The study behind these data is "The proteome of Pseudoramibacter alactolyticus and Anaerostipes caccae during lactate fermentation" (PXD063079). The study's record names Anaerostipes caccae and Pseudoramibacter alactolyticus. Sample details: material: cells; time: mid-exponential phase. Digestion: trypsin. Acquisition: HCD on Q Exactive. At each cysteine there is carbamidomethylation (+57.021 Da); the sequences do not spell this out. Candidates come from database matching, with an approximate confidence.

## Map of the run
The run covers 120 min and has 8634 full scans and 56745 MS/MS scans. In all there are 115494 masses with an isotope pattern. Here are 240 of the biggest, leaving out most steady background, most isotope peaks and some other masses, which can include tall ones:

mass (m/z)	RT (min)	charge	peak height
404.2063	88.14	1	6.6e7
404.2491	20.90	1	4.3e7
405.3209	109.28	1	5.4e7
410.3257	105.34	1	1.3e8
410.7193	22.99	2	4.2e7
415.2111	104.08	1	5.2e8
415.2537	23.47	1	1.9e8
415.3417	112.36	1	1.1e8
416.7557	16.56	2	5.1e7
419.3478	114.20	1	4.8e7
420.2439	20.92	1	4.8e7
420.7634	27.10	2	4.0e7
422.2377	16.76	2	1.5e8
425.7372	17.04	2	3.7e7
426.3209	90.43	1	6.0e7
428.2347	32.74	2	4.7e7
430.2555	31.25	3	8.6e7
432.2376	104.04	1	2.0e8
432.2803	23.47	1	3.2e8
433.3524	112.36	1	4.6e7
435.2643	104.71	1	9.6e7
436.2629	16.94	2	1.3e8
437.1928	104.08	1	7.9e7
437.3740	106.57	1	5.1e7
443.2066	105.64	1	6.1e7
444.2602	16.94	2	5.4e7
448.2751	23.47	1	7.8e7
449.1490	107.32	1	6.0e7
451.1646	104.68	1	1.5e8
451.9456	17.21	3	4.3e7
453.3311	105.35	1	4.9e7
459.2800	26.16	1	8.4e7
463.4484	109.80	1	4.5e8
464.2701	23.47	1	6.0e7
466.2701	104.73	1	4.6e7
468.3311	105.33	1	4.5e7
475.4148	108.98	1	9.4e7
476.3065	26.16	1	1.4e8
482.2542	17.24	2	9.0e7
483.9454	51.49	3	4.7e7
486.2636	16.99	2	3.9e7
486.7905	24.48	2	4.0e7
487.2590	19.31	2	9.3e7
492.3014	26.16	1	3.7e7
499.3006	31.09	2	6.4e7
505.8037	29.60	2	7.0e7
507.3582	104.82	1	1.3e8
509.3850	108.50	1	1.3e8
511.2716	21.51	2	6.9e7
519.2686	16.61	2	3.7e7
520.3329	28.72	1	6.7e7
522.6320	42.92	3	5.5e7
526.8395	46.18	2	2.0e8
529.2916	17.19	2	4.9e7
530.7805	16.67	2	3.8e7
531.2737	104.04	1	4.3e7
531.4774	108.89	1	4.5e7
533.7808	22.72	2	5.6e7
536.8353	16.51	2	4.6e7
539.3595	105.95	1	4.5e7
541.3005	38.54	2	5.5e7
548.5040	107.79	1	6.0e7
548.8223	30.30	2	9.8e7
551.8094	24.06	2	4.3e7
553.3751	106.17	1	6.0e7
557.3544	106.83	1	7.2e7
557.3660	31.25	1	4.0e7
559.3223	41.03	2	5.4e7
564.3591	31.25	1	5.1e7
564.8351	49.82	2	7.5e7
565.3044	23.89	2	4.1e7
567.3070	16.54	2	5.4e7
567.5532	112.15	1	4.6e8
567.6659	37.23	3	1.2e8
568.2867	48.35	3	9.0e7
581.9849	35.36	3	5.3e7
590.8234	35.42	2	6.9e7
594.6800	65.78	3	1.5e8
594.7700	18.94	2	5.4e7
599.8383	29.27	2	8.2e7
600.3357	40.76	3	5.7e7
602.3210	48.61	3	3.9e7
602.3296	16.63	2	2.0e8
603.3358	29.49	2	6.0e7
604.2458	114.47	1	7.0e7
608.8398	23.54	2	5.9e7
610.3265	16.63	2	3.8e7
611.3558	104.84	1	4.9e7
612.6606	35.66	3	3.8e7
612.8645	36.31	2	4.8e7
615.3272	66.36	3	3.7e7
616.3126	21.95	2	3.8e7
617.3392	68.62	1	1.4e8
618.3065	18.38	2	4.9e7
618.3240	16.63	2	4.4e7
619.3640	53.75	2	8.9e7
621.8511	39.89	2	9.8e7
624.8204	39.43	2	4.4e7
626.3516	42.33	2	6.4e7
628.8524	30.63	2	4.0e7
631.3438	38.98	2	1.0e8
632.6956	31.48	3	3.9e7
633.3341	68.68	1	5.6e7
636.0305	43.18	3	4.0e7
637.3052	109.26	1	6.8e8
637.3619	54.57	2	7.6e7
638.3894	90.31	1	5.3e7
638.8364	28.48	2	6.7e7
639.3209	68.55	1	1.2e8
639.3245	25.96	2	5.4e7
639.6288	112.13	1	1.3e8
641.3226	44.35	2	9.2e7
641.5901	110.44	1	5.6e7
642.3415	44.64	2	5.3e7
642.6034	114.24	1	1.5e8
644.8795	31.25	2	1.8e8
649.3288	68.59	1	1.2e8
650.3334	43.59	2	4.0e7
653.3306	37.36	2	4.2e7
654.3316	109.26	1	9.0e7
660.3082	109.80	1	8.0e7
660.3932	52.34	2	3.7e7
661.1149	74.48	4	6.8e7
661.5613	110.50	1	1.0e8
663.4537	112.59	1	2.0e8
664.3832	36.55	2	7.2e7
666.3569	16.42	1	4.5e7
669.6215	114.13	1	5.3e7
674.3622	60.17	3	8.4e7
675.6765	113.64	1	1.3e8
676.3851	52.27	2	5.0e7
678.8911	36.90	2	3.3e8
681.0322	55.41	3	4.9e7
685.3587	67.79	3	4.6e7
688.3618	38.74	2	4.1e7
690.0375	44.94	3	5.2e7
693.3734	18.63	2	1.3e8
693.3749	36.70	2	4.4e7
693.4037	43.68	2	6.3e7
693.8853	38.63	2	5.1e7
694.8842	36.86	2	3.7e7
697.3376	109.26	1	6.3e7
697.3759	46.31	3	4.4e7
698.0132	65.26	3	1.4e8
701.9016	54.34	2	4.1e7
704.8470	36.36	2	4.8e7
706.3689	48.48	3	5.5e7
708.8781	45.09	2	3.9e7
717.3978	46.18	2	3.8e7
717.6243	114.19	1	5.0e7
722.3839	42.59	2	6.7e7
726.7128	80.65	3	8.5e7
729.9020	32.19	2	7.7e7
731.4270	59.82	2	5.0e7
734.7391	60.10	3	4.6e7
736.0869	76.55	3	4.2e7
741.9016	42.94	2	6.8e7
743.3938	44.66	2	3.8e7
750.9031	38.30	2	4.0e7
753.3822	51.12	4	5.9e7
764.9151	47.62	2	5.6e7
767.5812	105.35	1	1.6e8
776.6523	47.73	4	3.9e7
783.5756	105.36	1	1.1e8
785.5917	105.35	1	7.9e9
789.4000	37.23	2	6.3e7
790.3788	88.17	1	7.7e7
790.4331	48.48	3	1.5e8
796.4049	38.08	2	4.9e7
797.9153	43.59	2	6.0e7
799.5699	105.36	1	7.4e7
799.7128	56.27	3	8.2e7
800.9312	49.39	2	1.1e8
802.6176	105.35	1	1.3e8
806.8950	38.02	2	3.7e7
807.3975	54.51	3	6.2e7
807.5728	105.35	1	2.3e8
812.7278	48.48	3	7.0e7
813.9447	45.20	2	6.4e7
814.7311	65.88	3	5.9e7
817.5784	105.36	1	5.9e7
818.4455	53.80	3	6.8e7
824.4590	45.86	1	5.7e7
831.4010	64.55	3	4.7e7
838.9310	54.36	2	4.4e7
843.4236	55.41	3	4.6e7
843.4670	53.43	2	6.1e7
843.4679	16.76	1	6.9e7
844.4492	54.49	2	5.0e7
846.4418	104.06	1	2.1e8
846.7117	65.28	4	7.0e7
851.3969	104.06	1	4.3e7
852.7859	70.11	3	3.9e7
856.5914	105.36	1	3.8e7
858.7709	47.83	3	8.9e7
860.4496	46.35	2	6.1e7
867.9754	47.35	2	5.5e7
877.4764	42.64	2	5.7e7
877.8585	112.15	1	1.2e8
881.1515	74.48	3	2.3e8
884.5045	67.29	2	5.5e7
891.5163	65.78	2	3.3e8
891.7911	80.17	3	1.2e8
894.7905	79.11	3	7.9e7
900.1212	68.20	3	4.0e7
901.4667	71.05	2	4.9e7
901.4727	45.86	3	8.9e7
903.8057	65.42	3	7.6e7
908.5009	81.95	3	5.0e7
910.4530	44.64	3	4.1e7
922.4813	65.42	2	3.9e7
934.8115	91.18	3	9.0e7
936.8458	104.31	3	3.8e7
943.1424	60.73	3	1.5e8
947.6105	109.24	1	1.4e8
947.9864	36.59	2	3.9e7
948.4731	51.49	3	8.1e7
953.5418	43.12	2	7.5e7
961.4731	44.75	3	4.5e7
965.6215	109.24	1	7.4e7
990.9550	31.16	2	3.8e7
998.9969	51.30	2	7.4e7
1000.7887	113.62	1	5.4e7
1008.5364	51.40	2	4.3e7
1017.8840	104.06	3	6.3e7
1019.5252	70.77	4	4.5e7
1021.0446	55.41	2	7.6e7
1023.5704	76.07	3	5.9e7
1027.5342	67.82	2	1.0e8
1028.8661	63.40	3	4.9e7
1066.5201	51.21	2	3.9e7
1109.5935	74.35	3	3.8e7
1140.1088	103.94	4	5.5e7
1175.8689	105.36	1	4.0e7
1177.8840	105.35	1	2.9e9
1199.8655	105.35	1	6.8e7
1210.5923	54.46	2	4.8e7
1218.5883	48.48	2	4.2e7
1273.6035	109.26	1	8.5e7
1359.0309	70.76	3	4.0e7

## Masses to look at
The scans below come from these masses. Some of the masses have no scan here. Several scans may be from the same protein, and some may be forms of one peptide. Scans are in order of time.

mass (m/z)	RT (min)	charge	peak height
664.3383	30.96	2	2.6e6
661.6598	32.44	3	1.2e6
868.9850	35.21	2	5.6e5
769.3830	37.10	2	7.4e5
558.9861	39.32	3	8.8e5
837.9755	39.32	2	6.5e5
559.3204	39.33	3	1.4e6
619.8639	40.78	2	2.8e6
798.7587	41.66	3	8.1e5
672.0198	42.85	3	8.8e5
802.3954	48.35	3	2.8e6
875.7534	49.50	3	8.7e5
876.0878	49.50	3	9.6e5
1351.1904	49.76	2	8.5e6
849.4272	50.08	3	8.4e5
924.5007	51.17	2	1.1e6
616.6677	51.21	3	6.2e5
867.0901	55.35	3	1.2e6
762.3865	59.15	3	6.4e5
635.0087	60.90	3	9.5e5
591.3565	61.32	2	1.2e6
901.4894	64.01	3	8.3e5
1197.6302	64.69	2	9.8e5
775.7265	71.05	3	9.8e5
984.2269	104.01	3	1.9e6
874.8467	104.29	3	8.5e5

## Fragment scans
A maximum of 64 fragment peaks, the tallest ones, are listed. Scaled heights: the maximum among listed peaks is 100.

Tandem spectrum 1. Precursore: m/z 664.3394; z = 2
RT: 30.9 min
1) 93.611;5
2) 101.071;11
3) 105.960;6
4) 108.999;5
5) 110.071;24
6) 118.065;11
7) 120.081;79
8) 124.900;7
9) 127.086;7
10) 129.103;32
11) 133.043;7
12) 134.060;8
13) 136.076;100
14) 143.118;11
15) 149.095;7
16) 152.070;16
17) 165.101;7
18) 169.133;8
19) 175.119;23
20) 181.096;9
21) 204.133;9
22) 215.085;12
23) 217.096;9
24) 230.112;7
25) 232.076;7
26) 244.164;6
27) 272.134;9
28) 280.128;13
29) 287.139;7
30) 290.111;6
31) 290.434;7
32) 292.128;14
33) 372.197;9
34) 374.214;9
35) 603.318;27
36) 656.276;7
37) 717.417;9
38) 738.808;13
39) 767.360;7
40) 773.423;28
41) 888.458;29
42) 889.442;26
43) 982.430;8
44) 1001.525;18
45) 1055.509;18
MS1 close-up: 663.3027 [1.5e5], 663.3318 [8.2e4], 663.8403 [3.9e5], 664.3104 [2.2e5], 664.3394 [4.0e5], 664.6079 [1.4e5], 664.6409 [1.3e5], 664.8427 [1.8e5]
Peaks accounted for: no assignments
Likeliest peptide: none found

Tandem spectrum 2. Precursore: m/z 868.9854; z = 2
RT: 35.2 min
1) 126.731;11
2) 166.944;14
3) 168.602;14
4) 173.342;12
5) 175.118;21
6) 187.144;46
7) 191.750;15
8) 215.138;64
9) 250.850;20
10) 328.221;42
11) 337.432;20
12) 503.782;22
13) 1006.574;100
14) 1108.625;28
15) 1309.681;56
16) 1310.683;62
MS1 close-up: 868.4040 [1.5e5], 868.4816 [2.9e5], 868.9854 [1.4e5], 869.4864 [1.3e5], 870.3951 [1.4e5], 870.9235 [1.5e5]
Peaks accounted for:
- 175.12: y1 +R
- 1006.57: y10
- 503.78: y10++
- 1309.68: y13 +SDT
- 215.14: b2 +TI
- 328.22: b3 +I
- 187.14: a2
- 1310.68: y13 13C
Likeliest peptide: TIIVSDTPAGTTPPIPR selected as M+1 (0.90)

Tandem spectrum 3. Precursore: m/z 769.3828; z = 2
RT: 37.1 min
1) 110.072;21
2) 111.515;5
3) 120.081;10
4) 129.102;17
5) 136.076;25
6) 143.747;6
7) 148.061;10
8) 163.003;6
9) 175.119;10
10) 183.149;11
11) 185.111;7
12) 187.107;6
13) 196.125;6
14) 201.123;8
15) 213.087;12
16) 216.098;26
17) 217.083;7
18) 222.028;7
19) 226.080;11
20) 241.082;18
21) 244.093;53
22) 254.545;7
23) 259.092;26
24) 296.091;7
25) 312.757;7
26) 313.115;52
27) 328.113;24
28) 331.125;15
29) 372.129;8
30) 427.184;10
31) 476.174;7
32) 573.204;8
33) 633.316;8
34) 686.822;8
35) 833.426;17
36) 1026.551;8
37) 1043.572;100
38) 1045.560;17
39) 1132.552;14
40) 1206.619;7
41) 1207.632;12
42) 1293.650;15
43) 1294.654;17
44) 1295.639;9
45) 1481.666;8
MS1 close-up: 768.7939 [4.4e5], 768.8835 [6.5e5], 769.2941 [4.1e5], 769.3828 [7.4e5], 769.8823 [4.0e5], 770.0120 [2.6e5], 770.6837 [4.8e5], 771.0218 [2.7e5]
Peaks accounted for:
- 175.12: y1 +R
- 633.32: y5
- 833.43: y7 +SI
- 1043.57: y9 +PL
- 1206.62: y10 +Y
- 1293.65: y11 +S
- 244.09: b2 +NE
- 331.13: b3 +S
- 1026.55: y9-NH3
- 226.08: b2-H2O
- 313.12: b3-H2O
- 476.17: b4-H2O
- 216.10: a2
- 201.12: int(LS)
- 217.08: int(ES)
- 136.08: immonium Y
- 1207.63: y10 13C
- 1294.65: y11 13C
Likeliest peptide: NESYPLSIEISER selected as M+1 (0.99)

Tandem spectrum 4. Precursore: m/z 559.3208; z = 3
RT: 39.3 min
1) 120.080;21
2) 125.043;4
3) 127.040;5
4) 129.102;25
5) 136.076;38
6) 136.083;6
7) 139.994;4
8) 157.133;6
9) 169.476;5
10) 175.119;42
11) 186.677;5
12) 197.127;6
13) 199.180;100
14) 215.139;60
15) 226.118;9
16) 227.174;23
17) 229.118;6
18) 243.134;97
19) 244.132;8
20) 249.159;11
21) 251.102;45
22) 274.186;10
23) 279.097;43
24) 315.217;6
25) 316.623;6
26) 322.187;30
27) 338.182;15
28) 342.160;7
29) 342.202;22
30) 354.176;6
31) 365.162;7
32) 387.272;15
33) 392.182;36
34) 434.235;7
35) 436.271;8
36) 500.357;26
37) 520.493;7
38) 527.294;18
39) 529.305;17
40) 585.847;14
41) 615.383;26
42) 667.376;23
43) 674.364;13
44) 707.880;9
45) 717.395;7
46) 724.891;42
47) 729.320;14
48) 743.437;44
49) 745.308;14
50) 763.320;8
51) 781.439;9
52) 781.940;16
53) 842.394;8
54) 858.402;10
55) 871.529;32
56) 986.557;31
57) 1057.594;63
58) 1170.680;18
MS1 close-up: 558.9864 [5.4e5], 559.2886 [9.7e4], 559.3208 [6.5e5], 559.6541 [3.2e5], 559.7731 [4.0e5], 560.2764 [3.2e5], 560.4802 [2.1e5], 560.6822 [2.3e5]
Peaks accounted for:
- 175.12: y1 +R
- 274.19: y2 +V
- 387.27: y3 +I
- 500.36: y4 +L
- 615.38: y5 +D
- 743.44: y6 +Q
- 871.53: y7 +K
- 436.27: y7++
- 986.56: y8 +D
- 1057.59: y9 +A
- 529.31: y9++
- 1170.68: y10 +L
- 585.85: y10++
- 667.38: y11++ +Y
- 724.89: y12++ +D
- 781.44: y13++ +I
- 227.17: b2 +II
- 342.20: b3 +D
- 199.18: a2
- 229.12: int(ID)
- 251.10: int(DY-CO)
- 279.10: int(DY)
- 392.18: int(IDY)
- 136.08: immonium Y
- 781.94: y13++ 13C
Likeliest peptide: IIDYLADKQDLIVR selected as M+1 (0.99)

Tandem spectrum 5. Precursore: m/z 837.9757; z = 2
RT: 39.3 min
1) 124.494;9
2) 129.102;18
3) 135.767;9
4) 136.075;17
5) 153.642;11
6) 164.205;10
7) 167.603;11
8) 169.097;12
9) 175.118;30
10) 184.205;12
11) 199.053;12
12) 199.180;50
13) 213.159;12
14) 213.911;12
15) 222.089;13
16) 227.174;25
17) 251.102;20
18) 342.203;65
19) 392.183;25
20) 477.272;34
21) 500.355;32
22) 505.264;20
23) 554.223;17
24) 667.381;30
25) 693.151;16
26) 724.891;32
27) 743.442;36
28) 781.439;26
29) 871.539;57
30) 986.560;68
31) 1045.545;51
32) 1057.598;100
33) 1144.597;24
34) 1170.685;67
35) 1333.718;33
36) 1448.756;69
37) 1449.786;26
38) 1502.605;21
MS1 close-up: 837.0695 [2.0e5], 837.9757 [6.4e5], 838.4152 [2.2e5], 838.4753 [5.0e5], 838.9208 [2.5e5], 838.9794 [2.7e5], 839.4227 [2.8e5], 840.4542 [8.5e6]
Peaks accounted for:
- 175.12: y1 +R
- 500.36: y4 +LIV
- 743.44: y6 +QD
- 871.54: y7 +K
- 986.56: y8 +D
- 1057.60: y9 +A
- 1170.69: y10 +L
- 667.38: y11++ +Y
- 1448.76: y12 +D
- 724.89: y12++
- 781.44: y13++ +I
- 227.17: b2 +II
- 342.20: b3 +D
- 505.26: b4 +Y
- 199.18: a2
- 477.27: a4
- 213.16: int(IV)
- 392.18: int(IDY)
- 136.08: immonium Y
Likeliest peptide: IIDYLADKQDLIVR (0.99)

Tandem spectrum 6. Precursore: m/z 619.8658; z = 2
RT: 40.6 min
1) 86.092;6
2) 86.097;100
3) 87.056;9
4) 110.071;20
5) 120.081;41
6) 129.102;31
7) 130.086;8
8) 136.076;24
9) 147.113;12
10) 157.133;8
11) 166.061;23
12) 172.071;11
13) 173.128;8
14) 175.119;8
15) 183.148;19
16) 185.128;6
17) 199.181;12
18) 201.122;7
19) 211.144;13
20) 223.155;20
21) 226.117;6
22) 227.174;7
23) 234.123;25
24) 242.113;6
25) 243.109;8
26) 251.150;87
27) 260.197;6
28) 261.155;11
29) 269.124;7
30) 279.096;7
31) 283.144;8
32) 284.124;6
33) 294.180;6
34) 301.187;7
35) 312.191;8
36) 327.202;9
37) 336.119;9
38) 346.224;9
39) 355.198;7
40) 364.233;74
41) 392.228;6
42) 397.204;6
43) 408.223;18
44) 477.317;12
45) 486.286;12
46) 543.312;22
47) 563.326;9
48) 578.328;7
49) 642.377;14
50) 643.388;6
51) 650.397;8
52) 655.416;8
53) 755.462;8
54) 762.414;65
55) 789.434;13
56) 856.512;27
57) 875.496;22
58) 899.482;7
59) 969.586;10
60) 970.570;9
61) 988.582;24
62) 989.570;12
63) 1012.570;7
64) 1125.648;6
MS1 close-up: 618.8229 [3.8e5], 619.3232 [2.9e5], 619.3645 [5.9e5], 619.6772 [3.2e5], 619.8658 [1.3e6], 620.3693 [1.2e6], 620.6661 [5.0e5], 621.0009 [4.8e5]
Peaks accounted for:
- 147.11: y1 +K
- 261.16: y2 +N
- 408.22: y3 +F
- 578.33: y5 +GI
- 762.41: y7 +PS
- 875.50: y8 +I
- 988.58: y9 +L
- 1125.65: y10 +H
- 563.33: y10++
- 251.15: b2 +LH
- 364.23: b3 +L
- 477.32: b4 +I
- 129.10: y1-H2O
- 130.09: y1-NH3
- 970.57: y9-H2O
- 346.22: b3-H2O
- 643.39: b6-H2O
- 223.16: a2
- 183.15: int(IP-CO)
- 199.18: int(LI-CO)
- 211.14: int(IP)
- 227.17: int(LI)
- 242.11: int(PSG)
- 355.20: int(IPSG)
- 86.10: immonium L/I
- 87.06: immonium N
- 110.07: immonium H
- 120.08: immonium F
Likeliest peptide: LHLIPSGIFNK (0.99)

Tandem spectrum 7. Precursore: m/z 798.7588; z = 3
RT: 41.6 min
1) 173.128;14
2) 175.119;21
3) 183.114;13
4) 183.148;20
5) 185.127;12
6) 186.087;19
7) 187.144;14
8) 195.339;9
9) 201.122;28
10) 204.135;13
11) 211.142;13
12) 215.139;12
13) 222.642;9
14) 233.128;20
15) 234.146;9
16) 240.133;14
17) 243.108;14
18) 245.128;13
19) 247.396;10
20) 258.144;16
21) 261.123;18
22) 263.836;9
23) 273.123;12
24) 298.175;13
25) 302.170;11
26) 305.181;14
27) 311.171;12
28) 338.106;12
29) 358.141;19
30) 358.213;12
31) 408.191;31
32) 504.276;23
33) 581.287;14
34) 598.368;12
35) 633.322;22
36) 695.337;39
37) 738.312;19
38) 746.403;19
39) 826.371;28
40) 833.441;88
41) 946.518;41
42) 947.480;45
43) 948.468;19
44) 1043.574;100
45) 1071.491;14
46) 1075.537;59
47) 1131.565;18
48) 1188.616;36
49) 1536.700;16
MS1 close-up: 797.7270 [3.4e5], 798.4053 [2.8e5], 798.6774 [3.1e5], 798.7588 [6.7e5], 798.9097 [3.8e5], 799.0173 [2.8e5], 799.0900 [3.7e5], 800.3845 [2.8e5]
Peaks accounted for:
- 175.12: y1 +R
- 504.28: y4 +ISE
- 633.32: y5 +E
- 746.40: y6 +I
- 833.44: y7 +S
- 946.52: y8 +L
- 1043.57: y9 +P
- 201.12: b2 +VT
- 1188.62: y10-H2O
- 183.11: b2-H2O
- 173.13: a2
- 298.18: int(PLS)
Likeliest peptide: VTLTNVTKNESYPLSIEISER selected as M+1 (0.70); else VTLTNVTKN[Deamidated]ESYPLSIEISER (0.10); else VTLTN[Deamidated]VTKNESYPLSIEISER (0.10)
A deamidated peptide is hard to tell from a heavier isotope of the unmodified one.

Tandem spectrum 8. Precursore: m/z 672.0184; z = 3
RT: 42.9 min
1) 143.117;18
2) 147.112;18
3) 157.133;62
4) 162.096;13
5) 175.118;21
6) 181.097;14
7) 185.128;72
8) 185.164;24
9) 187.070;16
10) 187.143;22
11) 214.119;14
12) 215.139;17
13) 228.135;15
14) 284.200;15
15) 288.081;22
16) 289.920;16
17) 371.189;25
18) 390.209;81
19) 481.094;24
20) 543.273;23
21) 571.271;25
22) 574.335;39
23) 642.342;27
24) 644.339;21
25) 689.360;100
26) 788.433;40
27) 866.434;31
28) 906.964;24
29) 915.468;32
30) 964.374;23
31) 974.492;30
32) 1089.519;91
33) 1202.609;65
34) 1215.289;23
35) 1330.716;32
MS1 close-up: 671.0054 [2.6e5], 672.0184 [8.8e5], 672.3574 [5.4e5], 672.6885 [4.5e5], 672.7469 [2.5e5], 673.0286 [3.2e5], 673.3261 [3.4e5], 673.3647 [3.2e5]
Peaks accounted for:
- 175.12: y1 +R
- 390.21: y4 +GTG
- 574.34: y6 +AI
- 689.36: y7 +D
- 788.43: y8 +V
- 974.49: y10 +DA
- 1089.52: y11 +D
- 1202.61: y12 +I
- 1330.72: y13 +K
- 915.47: y18++
- 185.13: b2 +IA
- 284.20: b3 +V
- 571.27: b6 +GDD
- 906.96: y18-NH3++
- 157.13: a2
- 187.07: int(DA)
- 228.14: int(AVG)
Likeliest peptide: IAVGDDLKIDDAVDAIGTGR (0.99)

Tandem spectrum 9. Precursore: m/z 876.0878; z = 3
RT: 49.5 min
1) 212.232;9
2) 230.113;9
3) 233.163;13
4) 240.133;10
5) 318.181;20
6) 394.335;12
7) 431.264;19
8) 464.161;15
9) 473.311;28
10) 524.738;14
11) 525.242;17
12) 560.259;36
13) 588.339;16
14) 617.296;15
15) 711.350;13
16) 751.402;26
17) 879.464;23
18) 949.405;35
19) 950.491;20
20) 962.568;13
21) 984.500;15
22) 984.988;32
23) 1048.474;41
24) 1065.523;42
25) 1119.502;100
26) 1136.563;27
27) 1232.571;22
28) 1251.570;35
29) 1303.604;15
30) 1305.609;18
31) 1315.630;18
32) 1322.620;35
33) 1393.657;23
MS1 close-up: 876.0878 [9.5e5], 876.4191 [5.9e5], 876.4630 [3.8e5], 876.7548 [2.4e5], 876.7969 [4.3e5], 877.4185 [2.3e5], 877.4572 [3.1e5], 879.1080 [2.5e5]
Peaks accounted for:
- 473.31: y4
- 588.34: y5 +D
- 751.40: y6 +Y
- 879.46: y7 +Q
- 950.49: y8 +A
- 1065.52: y9 +D
- 1136.56: y10 +A
- 1251.57: y11 +D
- 1322.62: y12 +A
- 1393.66: y13 +A
- 949.41: b8
- 1048.47: b9 +V
- 524.74: b9++
- 1119.50: b10 +A
- 560.26: b10++
- 1232.57: b11 +L
- 1303.60: b12 +A
- 617.30: y11-H2O++
- 1305.61: y12-NH3
- 318.18: int(FVA)
- 431.26: int(FVAL)
- 525.24: b9++ 13C
Likeliest peptide: AQDRESDFVALAADADAQYDQVVK selected as M+1 (0.99)

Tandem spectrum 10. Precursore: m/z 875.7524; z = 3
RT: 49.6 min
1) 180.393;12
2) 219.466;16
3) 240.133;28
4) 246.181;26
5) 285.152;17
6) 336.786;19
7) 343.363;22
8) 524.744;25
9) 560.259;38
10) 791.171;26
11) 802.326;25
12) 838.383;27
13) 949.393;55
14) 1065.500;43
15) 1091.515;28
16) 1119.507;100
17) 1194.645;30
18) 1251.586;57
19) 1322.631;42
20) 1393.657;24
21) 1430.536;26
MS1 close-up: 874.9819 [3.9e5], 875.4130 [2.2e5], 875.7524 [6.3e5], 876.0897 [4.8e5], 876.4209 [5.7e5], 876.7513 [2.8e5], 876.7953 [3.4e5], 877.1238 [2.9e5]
Peaks accounted for:
- 246.18: y2 +VK
- 1065.50: y9
- 1251.59: y11 +DA
- 1322.63: y12 +A
- 1393.66: y13 +A
- 802.33: b7
- 949.39: b8 +F
- 524.74: b9++ +V
- 1119.51: b10 +A
- 560.26: b10++
- 838.38: b16++
- 1091.52: a10
Likeliest peptide: AQDRESDFVALAADADAQYDQVVK (0.90)

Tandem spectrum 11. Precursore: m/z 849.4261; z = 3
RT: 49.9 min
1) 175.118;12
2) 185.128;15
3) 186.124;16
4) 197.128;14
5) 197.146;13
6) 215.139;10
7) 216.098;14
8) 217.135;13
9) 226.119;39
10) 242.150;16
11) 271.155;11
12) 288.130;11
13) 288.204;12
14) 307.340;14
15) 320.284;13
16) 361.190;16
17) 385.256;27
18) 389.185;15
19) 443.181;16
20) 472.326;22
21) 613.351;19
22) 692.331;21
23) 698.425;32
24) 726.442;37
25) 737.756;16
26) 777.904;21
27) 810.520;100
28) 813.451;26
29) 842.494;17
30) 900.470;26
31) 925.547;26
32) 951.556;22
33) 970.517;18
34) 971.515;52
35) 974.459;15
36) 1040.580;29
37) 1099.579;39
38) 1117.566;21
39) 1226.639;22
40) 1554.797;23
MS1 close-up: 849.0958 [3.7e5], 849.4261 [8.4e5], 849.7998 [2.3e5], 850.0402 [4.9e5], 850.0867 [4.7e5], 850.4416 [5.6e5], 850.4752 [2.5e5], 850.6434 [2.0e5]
Peaks accounted for:
- 175.12: y1 +R
- 288.20: y2 +I
- 472.33: y4 +AI
- 810.52: y7 +PQI
- 925.55: y8 +D
- 1040.58: y9 +D
- 1226.64: y11 +DA
- 226.12: int(AGP)
- 443.18: int(PTED)
Likeliest peptide: AFSSAVGAGPFPTEDADDPQIAIIR selected as M+1 (0.90)

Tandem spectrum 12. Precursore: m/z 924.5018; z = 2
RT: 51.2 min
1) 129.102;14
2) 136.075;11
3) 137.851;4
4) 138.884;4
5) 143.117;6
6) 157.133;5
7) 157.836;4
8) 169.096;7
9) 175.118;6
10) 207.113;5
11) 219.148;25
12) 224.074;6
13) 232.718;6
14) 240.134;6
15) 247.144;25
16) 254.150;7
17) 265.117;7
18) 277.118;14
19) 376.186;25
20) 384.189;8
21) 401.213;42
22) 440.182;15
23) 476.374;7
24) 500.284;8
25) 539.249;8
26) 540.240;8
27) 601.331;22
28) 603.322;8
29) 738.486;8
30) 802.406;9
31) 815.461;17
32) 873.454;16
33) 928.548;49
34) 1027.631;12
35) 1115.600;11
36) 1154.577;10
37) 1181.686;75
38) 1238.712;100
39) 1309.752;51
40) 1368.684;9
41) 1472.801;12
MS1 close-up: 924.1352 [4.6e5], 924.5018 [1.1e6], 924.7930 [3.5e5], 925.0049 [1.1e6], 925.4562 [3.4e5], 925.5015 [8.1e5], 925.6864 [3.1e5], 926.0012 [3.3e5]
Peaks accounted for:
- 175.12: y1 +R
- 401.21: y3 +PE
- 500.28: y4 +V
- 601.33: y5 +T
- 815.46: y7 +TL
- 928.55: y8 +L
- 1181.69: y11 +PGV
- 1238.71: y12 +G
- 1309.75: y13 +A
- 1472.80: y14 +Y
- 247.14: b2 +VF
- 376.19: b3 +E
- 539.25: b4 +Y
- 384.19: y3-NH3
- 219.15: a2
- 254.15: int(PGV)
- 277.12: int(FE)
- 440.18: int(FEY)
- 136.08: immonium Y
Likeliest peptide: VFEYAGPGVLTLTVPER (0.99)

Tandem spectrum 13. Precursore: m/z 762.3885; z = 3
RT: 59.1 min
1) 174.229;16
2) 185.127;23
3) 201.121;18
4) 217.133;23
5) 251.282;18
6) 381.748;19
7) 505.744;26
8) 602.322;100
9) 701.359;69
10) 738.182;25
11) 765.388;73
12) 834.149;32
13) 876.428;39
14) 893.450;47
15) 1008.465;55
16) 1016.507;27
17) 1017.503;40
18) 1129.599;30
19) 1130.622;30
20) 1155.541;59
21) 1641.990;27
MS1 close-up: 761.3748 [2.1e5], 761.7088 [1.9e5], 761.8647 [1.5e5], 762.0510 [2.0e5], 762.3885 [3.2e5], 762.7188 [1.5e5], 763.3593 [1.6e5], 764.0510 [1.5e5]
Peaks accounted for:
- 602.32: y6
- 765.39: y7 +Y
- 893.45: y8 +Q
- 1008.47: y9 +D
- 1155.54: y10 +F
- 701.36: b7
- 1016.51: b10 +PFA
- 1129.60: b11 +L
- 876.43: y8-NH3
- 185.13: int(AL)
- 201.12: int(TV)
- 1017.50: b10 13C
Likeliest peptide: SKGNTVNPFALFDQYGADALR selected as M+1 (0.90)

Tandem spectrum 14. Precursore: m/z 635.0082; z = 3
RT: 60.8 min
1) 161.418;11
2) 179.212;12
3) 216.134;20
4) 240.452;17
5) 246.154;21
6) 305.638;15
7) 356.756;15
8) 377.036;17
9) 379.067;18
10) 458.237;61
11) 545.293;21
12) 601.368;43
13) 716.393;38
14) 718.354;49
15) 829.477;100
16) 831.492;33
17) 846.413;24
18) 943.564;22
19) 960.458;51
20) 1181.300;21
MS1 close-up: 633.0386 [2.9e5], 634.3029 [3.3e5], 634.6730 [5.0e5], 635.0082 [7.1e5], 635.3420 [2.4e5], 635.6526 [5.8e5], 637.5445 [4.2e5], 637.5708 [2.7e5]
Peaks accounted for:
- 246.15: y2 +AR
- 601.37: y5 +LLE
- 716.39: y6 +D
- 829.48: y7 +I
- 458.24: b4
- 718.35: b6 +PY
- 846.41: b7 +Q
- 960.46: b8 +N
Likeliest peptide: RAETPYQNIIDLLEAR selected as M+1 (0.99)

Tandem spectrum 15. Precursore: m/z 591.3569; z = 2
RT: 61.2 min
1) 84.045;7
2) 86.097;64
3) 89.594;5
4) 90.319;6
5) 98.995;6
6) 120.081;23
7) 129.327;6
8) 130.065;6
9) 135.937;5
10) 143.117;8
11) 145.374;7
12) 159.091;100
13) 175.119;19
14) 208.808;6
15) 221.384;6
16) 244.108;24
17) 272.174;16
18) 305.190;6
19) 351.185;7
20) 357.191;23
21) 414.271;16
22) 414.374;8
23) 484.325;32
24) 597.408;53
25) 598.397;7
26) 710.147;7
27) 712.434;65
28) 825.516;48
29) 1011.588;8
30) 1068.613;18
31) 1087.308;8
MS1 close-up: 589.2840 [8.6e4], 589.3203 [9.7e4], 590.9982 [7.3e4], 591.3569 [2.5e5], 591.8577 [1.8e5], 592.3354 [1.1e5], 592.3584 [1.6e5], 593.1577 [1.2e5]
Peaks accounted for:
- 175.12: y1 +R
- 484.33: y4 +PVL
- 597.41: y5 +L
- 712.43: y6 +D
- 825.52: y7 +L
- 1011.59: y8 +W
- 1068.61: y9 +G
- 357.19: b3 +LGW
- 143.12: a2
- 244.11: int(GW)
- 86.10: immonium L/I
- 159.09: immonium W
Likeliest peptide: LGWLDLPVLR (0.99)

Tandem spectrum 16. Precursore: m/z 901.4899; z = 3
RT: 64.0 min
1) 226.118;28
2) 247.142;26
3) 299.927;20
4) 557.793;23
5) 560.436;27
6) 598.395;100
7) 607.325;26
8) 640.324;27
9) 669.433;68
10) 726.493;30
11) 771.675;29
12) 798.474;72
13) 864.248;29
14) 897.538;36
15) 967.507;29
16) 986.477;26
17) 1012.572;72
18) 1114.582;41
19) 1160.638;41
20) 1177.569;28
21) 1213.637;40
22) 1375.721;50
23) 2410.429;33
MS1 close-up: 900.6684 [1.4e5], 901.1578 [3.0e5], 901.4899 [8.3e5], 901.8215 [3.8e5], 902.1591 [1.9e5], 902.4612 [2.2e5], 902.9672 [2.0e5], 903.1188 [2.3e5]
Peaks accounted for:
- 598.40: y5
- 669.43: y6 +A
- 798.47: y7 +E
- 897.54: y8 +V
- 1012.57: y9 +D
- 1375.72: y12 +DTF
- 967.51: b9
- 1114.58: b10 +F
- 557.79: b10++
- 1213.64: b11 +V
- 607.33: b11++
- 226.12: int(PQ)
- 247.14: int(FV)
Likeliest peptide: LGPVNKETQFVLDTFDVEAPQLIK selected as M+1 (0.90)

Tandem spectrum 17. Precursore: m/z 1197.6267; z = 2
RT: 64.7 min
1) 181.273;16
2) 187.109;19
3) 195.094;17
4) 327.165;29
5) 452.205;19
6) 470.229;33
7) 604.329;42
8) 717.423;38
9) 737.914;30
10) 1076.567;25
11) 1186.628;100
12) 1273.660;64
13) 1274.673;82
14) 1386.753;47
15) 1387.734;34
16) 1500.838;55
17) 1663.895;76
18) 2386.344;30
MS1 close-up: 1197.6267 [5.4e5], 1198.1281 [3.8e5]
Peaks accounted for:
- 604.33: y6
- 1186.63: y12
- 1273.66: y13 +S
- 1386.75: y14 +L
- 187.11: y2-NH3
- 327.17: b4-H2O
- 1274.67: y13 13C
Likeliest peptide: SGTVSADIYLLSPETAAISAIEGK selected as M+1 (0.60)

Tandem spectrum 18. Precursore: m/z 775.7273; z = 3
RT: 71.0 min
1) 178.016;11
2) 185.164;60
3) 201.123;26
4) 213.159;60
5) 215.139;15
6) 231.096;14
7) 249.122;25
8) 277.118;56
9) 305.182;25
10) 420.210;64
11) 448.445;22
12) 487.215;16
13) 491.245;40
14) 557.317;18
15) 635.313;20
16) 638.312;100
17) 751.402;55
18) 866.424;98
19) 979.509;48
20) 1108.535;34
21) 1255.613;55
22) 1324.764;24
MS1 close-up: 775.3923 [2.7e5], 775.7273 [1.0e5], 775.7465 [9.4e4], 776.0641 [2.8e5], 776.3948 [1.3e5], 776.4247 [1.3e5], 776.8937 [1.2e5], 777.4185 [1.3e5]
Peaks accounted for: no assignments
Likeliest peptide: none found

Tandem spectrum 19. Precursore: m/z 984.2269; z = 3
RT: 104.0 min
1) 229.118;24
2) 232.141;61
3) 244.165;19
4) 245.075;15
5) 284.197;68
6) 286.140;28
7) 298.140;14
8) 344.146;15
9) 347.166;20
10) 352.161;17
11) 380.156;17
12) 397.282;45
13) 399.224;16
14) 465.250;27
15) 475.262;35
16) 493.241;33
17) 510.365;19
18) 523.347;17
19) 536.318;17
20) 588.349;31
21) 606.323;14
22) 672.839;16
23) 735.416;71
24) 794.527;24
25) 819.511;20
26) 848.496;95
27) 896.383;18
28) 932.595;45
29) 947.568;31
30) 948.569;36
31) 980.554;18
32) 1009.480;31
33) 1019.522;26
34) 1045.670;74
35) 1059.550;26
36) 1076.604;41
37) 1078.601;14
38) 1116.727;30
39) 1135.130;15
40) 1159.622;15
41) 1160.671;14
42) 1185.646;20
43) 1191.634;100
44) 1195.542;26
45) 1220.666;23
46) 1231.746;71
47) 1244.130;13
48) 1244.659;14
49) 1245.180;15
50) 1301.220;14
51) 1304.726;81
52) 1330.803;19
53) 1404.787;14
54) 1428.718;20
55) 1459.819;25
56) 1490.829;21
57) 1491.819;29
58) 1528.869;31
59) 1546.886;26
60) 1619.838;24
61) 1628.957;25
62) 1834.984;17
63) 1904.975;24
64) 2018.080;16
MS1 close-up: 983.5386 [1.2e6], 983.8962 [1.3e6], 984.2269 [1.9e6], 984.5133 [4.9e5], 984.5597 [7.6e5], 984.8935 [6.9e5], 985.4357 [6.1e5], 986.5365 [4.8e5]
Peaks accounted for:
- 232.14: y2 +GR
- 347.17: y3 +D
- 475.26: y4 +K
- 588.35: y5 +I
- 735.42: y6 +F
- 848.50: y7 +I
- 947.57: y8 +V
- 1076.60: y9 +E
- 1191.63: y10 +D
- 1304.73: y11 +L
- 1490.83: y13 +SV
- 1619.84: y14 +E
- 1904.98: y17 +ADV
- 2018.08: y18 +I
- 1220.67: y22++
- 284.20: b3 +ALV
- 397.28: b4 +L
- 510.37: b5 +I
- 819.51: b8 +ATH
- 932.60: b9 +L
- 1045.67: b10 +I
- 523.35: b10++
- 1116.73: b11 +A
- 1231.75: b12 +D
- 1330.80: b13 +V
- 1546.89: b15 +ES
- 1528.87: b15-H2O
- 229.12: int(VE)
- 245.08: int(DE)
- 286.14: int(ADV)
- 344.15: int(DVE)
- 399.22: int(IADV)
- 948.57: y8 13C
Likeliest peptide: ALVLIATHLIADVESVLDEVIFIKDGR selected as M+1 (0.99)

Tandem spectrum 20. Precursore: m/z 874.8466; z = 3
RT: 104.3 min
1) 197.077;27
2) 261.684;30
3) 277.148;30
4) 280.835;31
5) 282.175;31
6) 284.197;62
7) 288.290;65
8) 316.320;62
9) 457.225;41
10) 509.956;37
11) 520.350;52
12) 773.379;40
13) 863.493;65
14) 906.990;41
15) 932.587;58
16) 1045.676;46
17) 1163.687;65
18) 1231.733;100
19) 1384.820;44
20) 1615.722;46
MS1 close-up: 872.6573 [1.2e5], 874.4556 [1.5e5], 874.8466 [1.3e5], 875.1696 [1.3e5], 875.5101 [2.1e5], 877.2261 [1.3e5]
Peaks accounted for:
- 520.35: y4
- 863.49: y7 +DEV
- 284.20: b3 +ALV
- 932.59: b9
- 1045.68: b10 +I
- 1231.73: b12 +AD
Likeliest peptide: ALVLIATHLIADVESVLDEVIFIK selected as M+1 (0.90)

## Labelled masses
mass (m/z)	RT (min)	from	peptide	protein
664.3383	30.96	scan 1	unlabelled	-
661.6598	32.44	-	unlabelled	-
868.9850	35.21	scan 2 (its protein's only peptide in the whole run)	TIIVSDTPAGTTPPIPR selected as M+1	inorganic diphosphatase (E6MJ91) (rests on one peptide)
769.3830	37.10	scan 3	NESYPLSIEISER selected as M+1	Putative aconitate hydratase (E6MEA8)
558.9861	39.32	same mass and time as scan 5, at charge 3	IIDYLADKQDLIVR	purA
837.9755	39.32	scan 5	IIDYLADKQDLIVR	purA
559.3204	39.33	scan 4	IIDYLADKQDLIVR selected as M+1	purA
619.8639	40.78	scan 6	LHLIPSGIFNK	purA
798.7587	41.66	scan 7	VTLTNVTKNESYPLSIEISER selected as M+1 (uncertain)	Putative aconitate hydratase (E6MEA8)
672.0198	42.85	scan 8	IAVGDDLKIDDAVDAIGTGR	Putative aconitate hydratase (E6MEA8)
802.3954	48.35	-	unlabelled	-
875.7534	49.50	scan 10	AQDRESDFVALAADADAQYDQVVK	Putative aconitate hydratase (E6MEA8)
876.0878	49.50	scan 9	AQDRESDFVALAADADAQYDQVVK selected as M+1	Putative aconitate hydratase (E6MEA8)
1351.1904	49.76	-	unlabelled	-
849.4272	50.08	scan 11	AFSSAVGAGPFPTEDADDPQIAIIR selected as M+1	purA
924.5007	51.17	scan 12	VFEYAGPGVLTLTVPER	Putative aconitate hydratase (E6MEA8)
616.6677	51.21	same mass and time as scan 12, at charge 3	VFEYAGPGVLTLTVPER	Putative aconitate hydratase (E6MEA8)
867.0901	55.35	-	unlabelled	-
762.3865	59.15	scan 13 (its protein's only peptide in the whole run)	SKGNTVNPFALFDQYGADALR selected as M+1	ileS (rests on one peptide)
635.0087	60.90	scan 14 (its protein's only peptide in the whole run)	RAETPYQNIIDLLEAR selected as M+1	inorganic diphosphatase (E6MJ91) (rests on one peptide)
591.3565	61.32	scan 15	LGWLDLPVLR	purA
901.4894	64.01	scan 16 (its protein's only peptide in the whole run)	LGPVNKETQFVLDTFDVEAPQLIK selected as M+1	inorganic diphosphatase (E6MJ91) (rests on one peptide)
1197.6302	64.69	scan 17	SGTVSADIYLLSPETAAISAIEGK selected as M+1 (uncertain)	Putative aconitate hydratase (E6MEA8), if the peptide is right
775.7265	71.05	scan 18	unlabelled	-
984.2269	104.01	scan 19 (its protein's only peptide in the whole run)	ALVLIATHLIADVESVLDEVIFIKDGR selected as M+1	ABC transporter, ATP-binding protein (E6MDQ1) (rests on one peptide)
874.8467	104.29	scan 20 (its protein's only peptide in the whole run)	ALVLIATHLIADVESVLDEVIFIK selected as M+1	ABC transporter, ATP-binding protein (E6MDQ1) (rests on one peptide)

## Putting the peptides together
- Scans 2, 14 and 16: 3 peptides of inorganic diphosphatase (HMP0721_2076, E6MJ91). These scans cover residues 46-69, 140-155 and 206-222 of its 546 residues.
- Scans 3, 7, 8, 9, 10 and 12: 5 peptides of Putative aconitate hydratase (HMP0721_0341, E6MEA8). These scans cover residues 191-207, 236-259 and 582-622 of its 642 residues. Scan 17 may belong here too.
- Scans 4, 5, 6, 11 and 15: 4 peptides of Adenylosuccinate synthetase (purA, E6MJV0). These scans cover residues 34-47, 67-77, 278-302 and 322-331 of its 438 residues.
- Scans 19 and 20: 2 peptides of ABC transporter, ATP-binding protein (HMP0721_0133, E6MDQ1). These scans cover residues 179-205 of its 233 residues.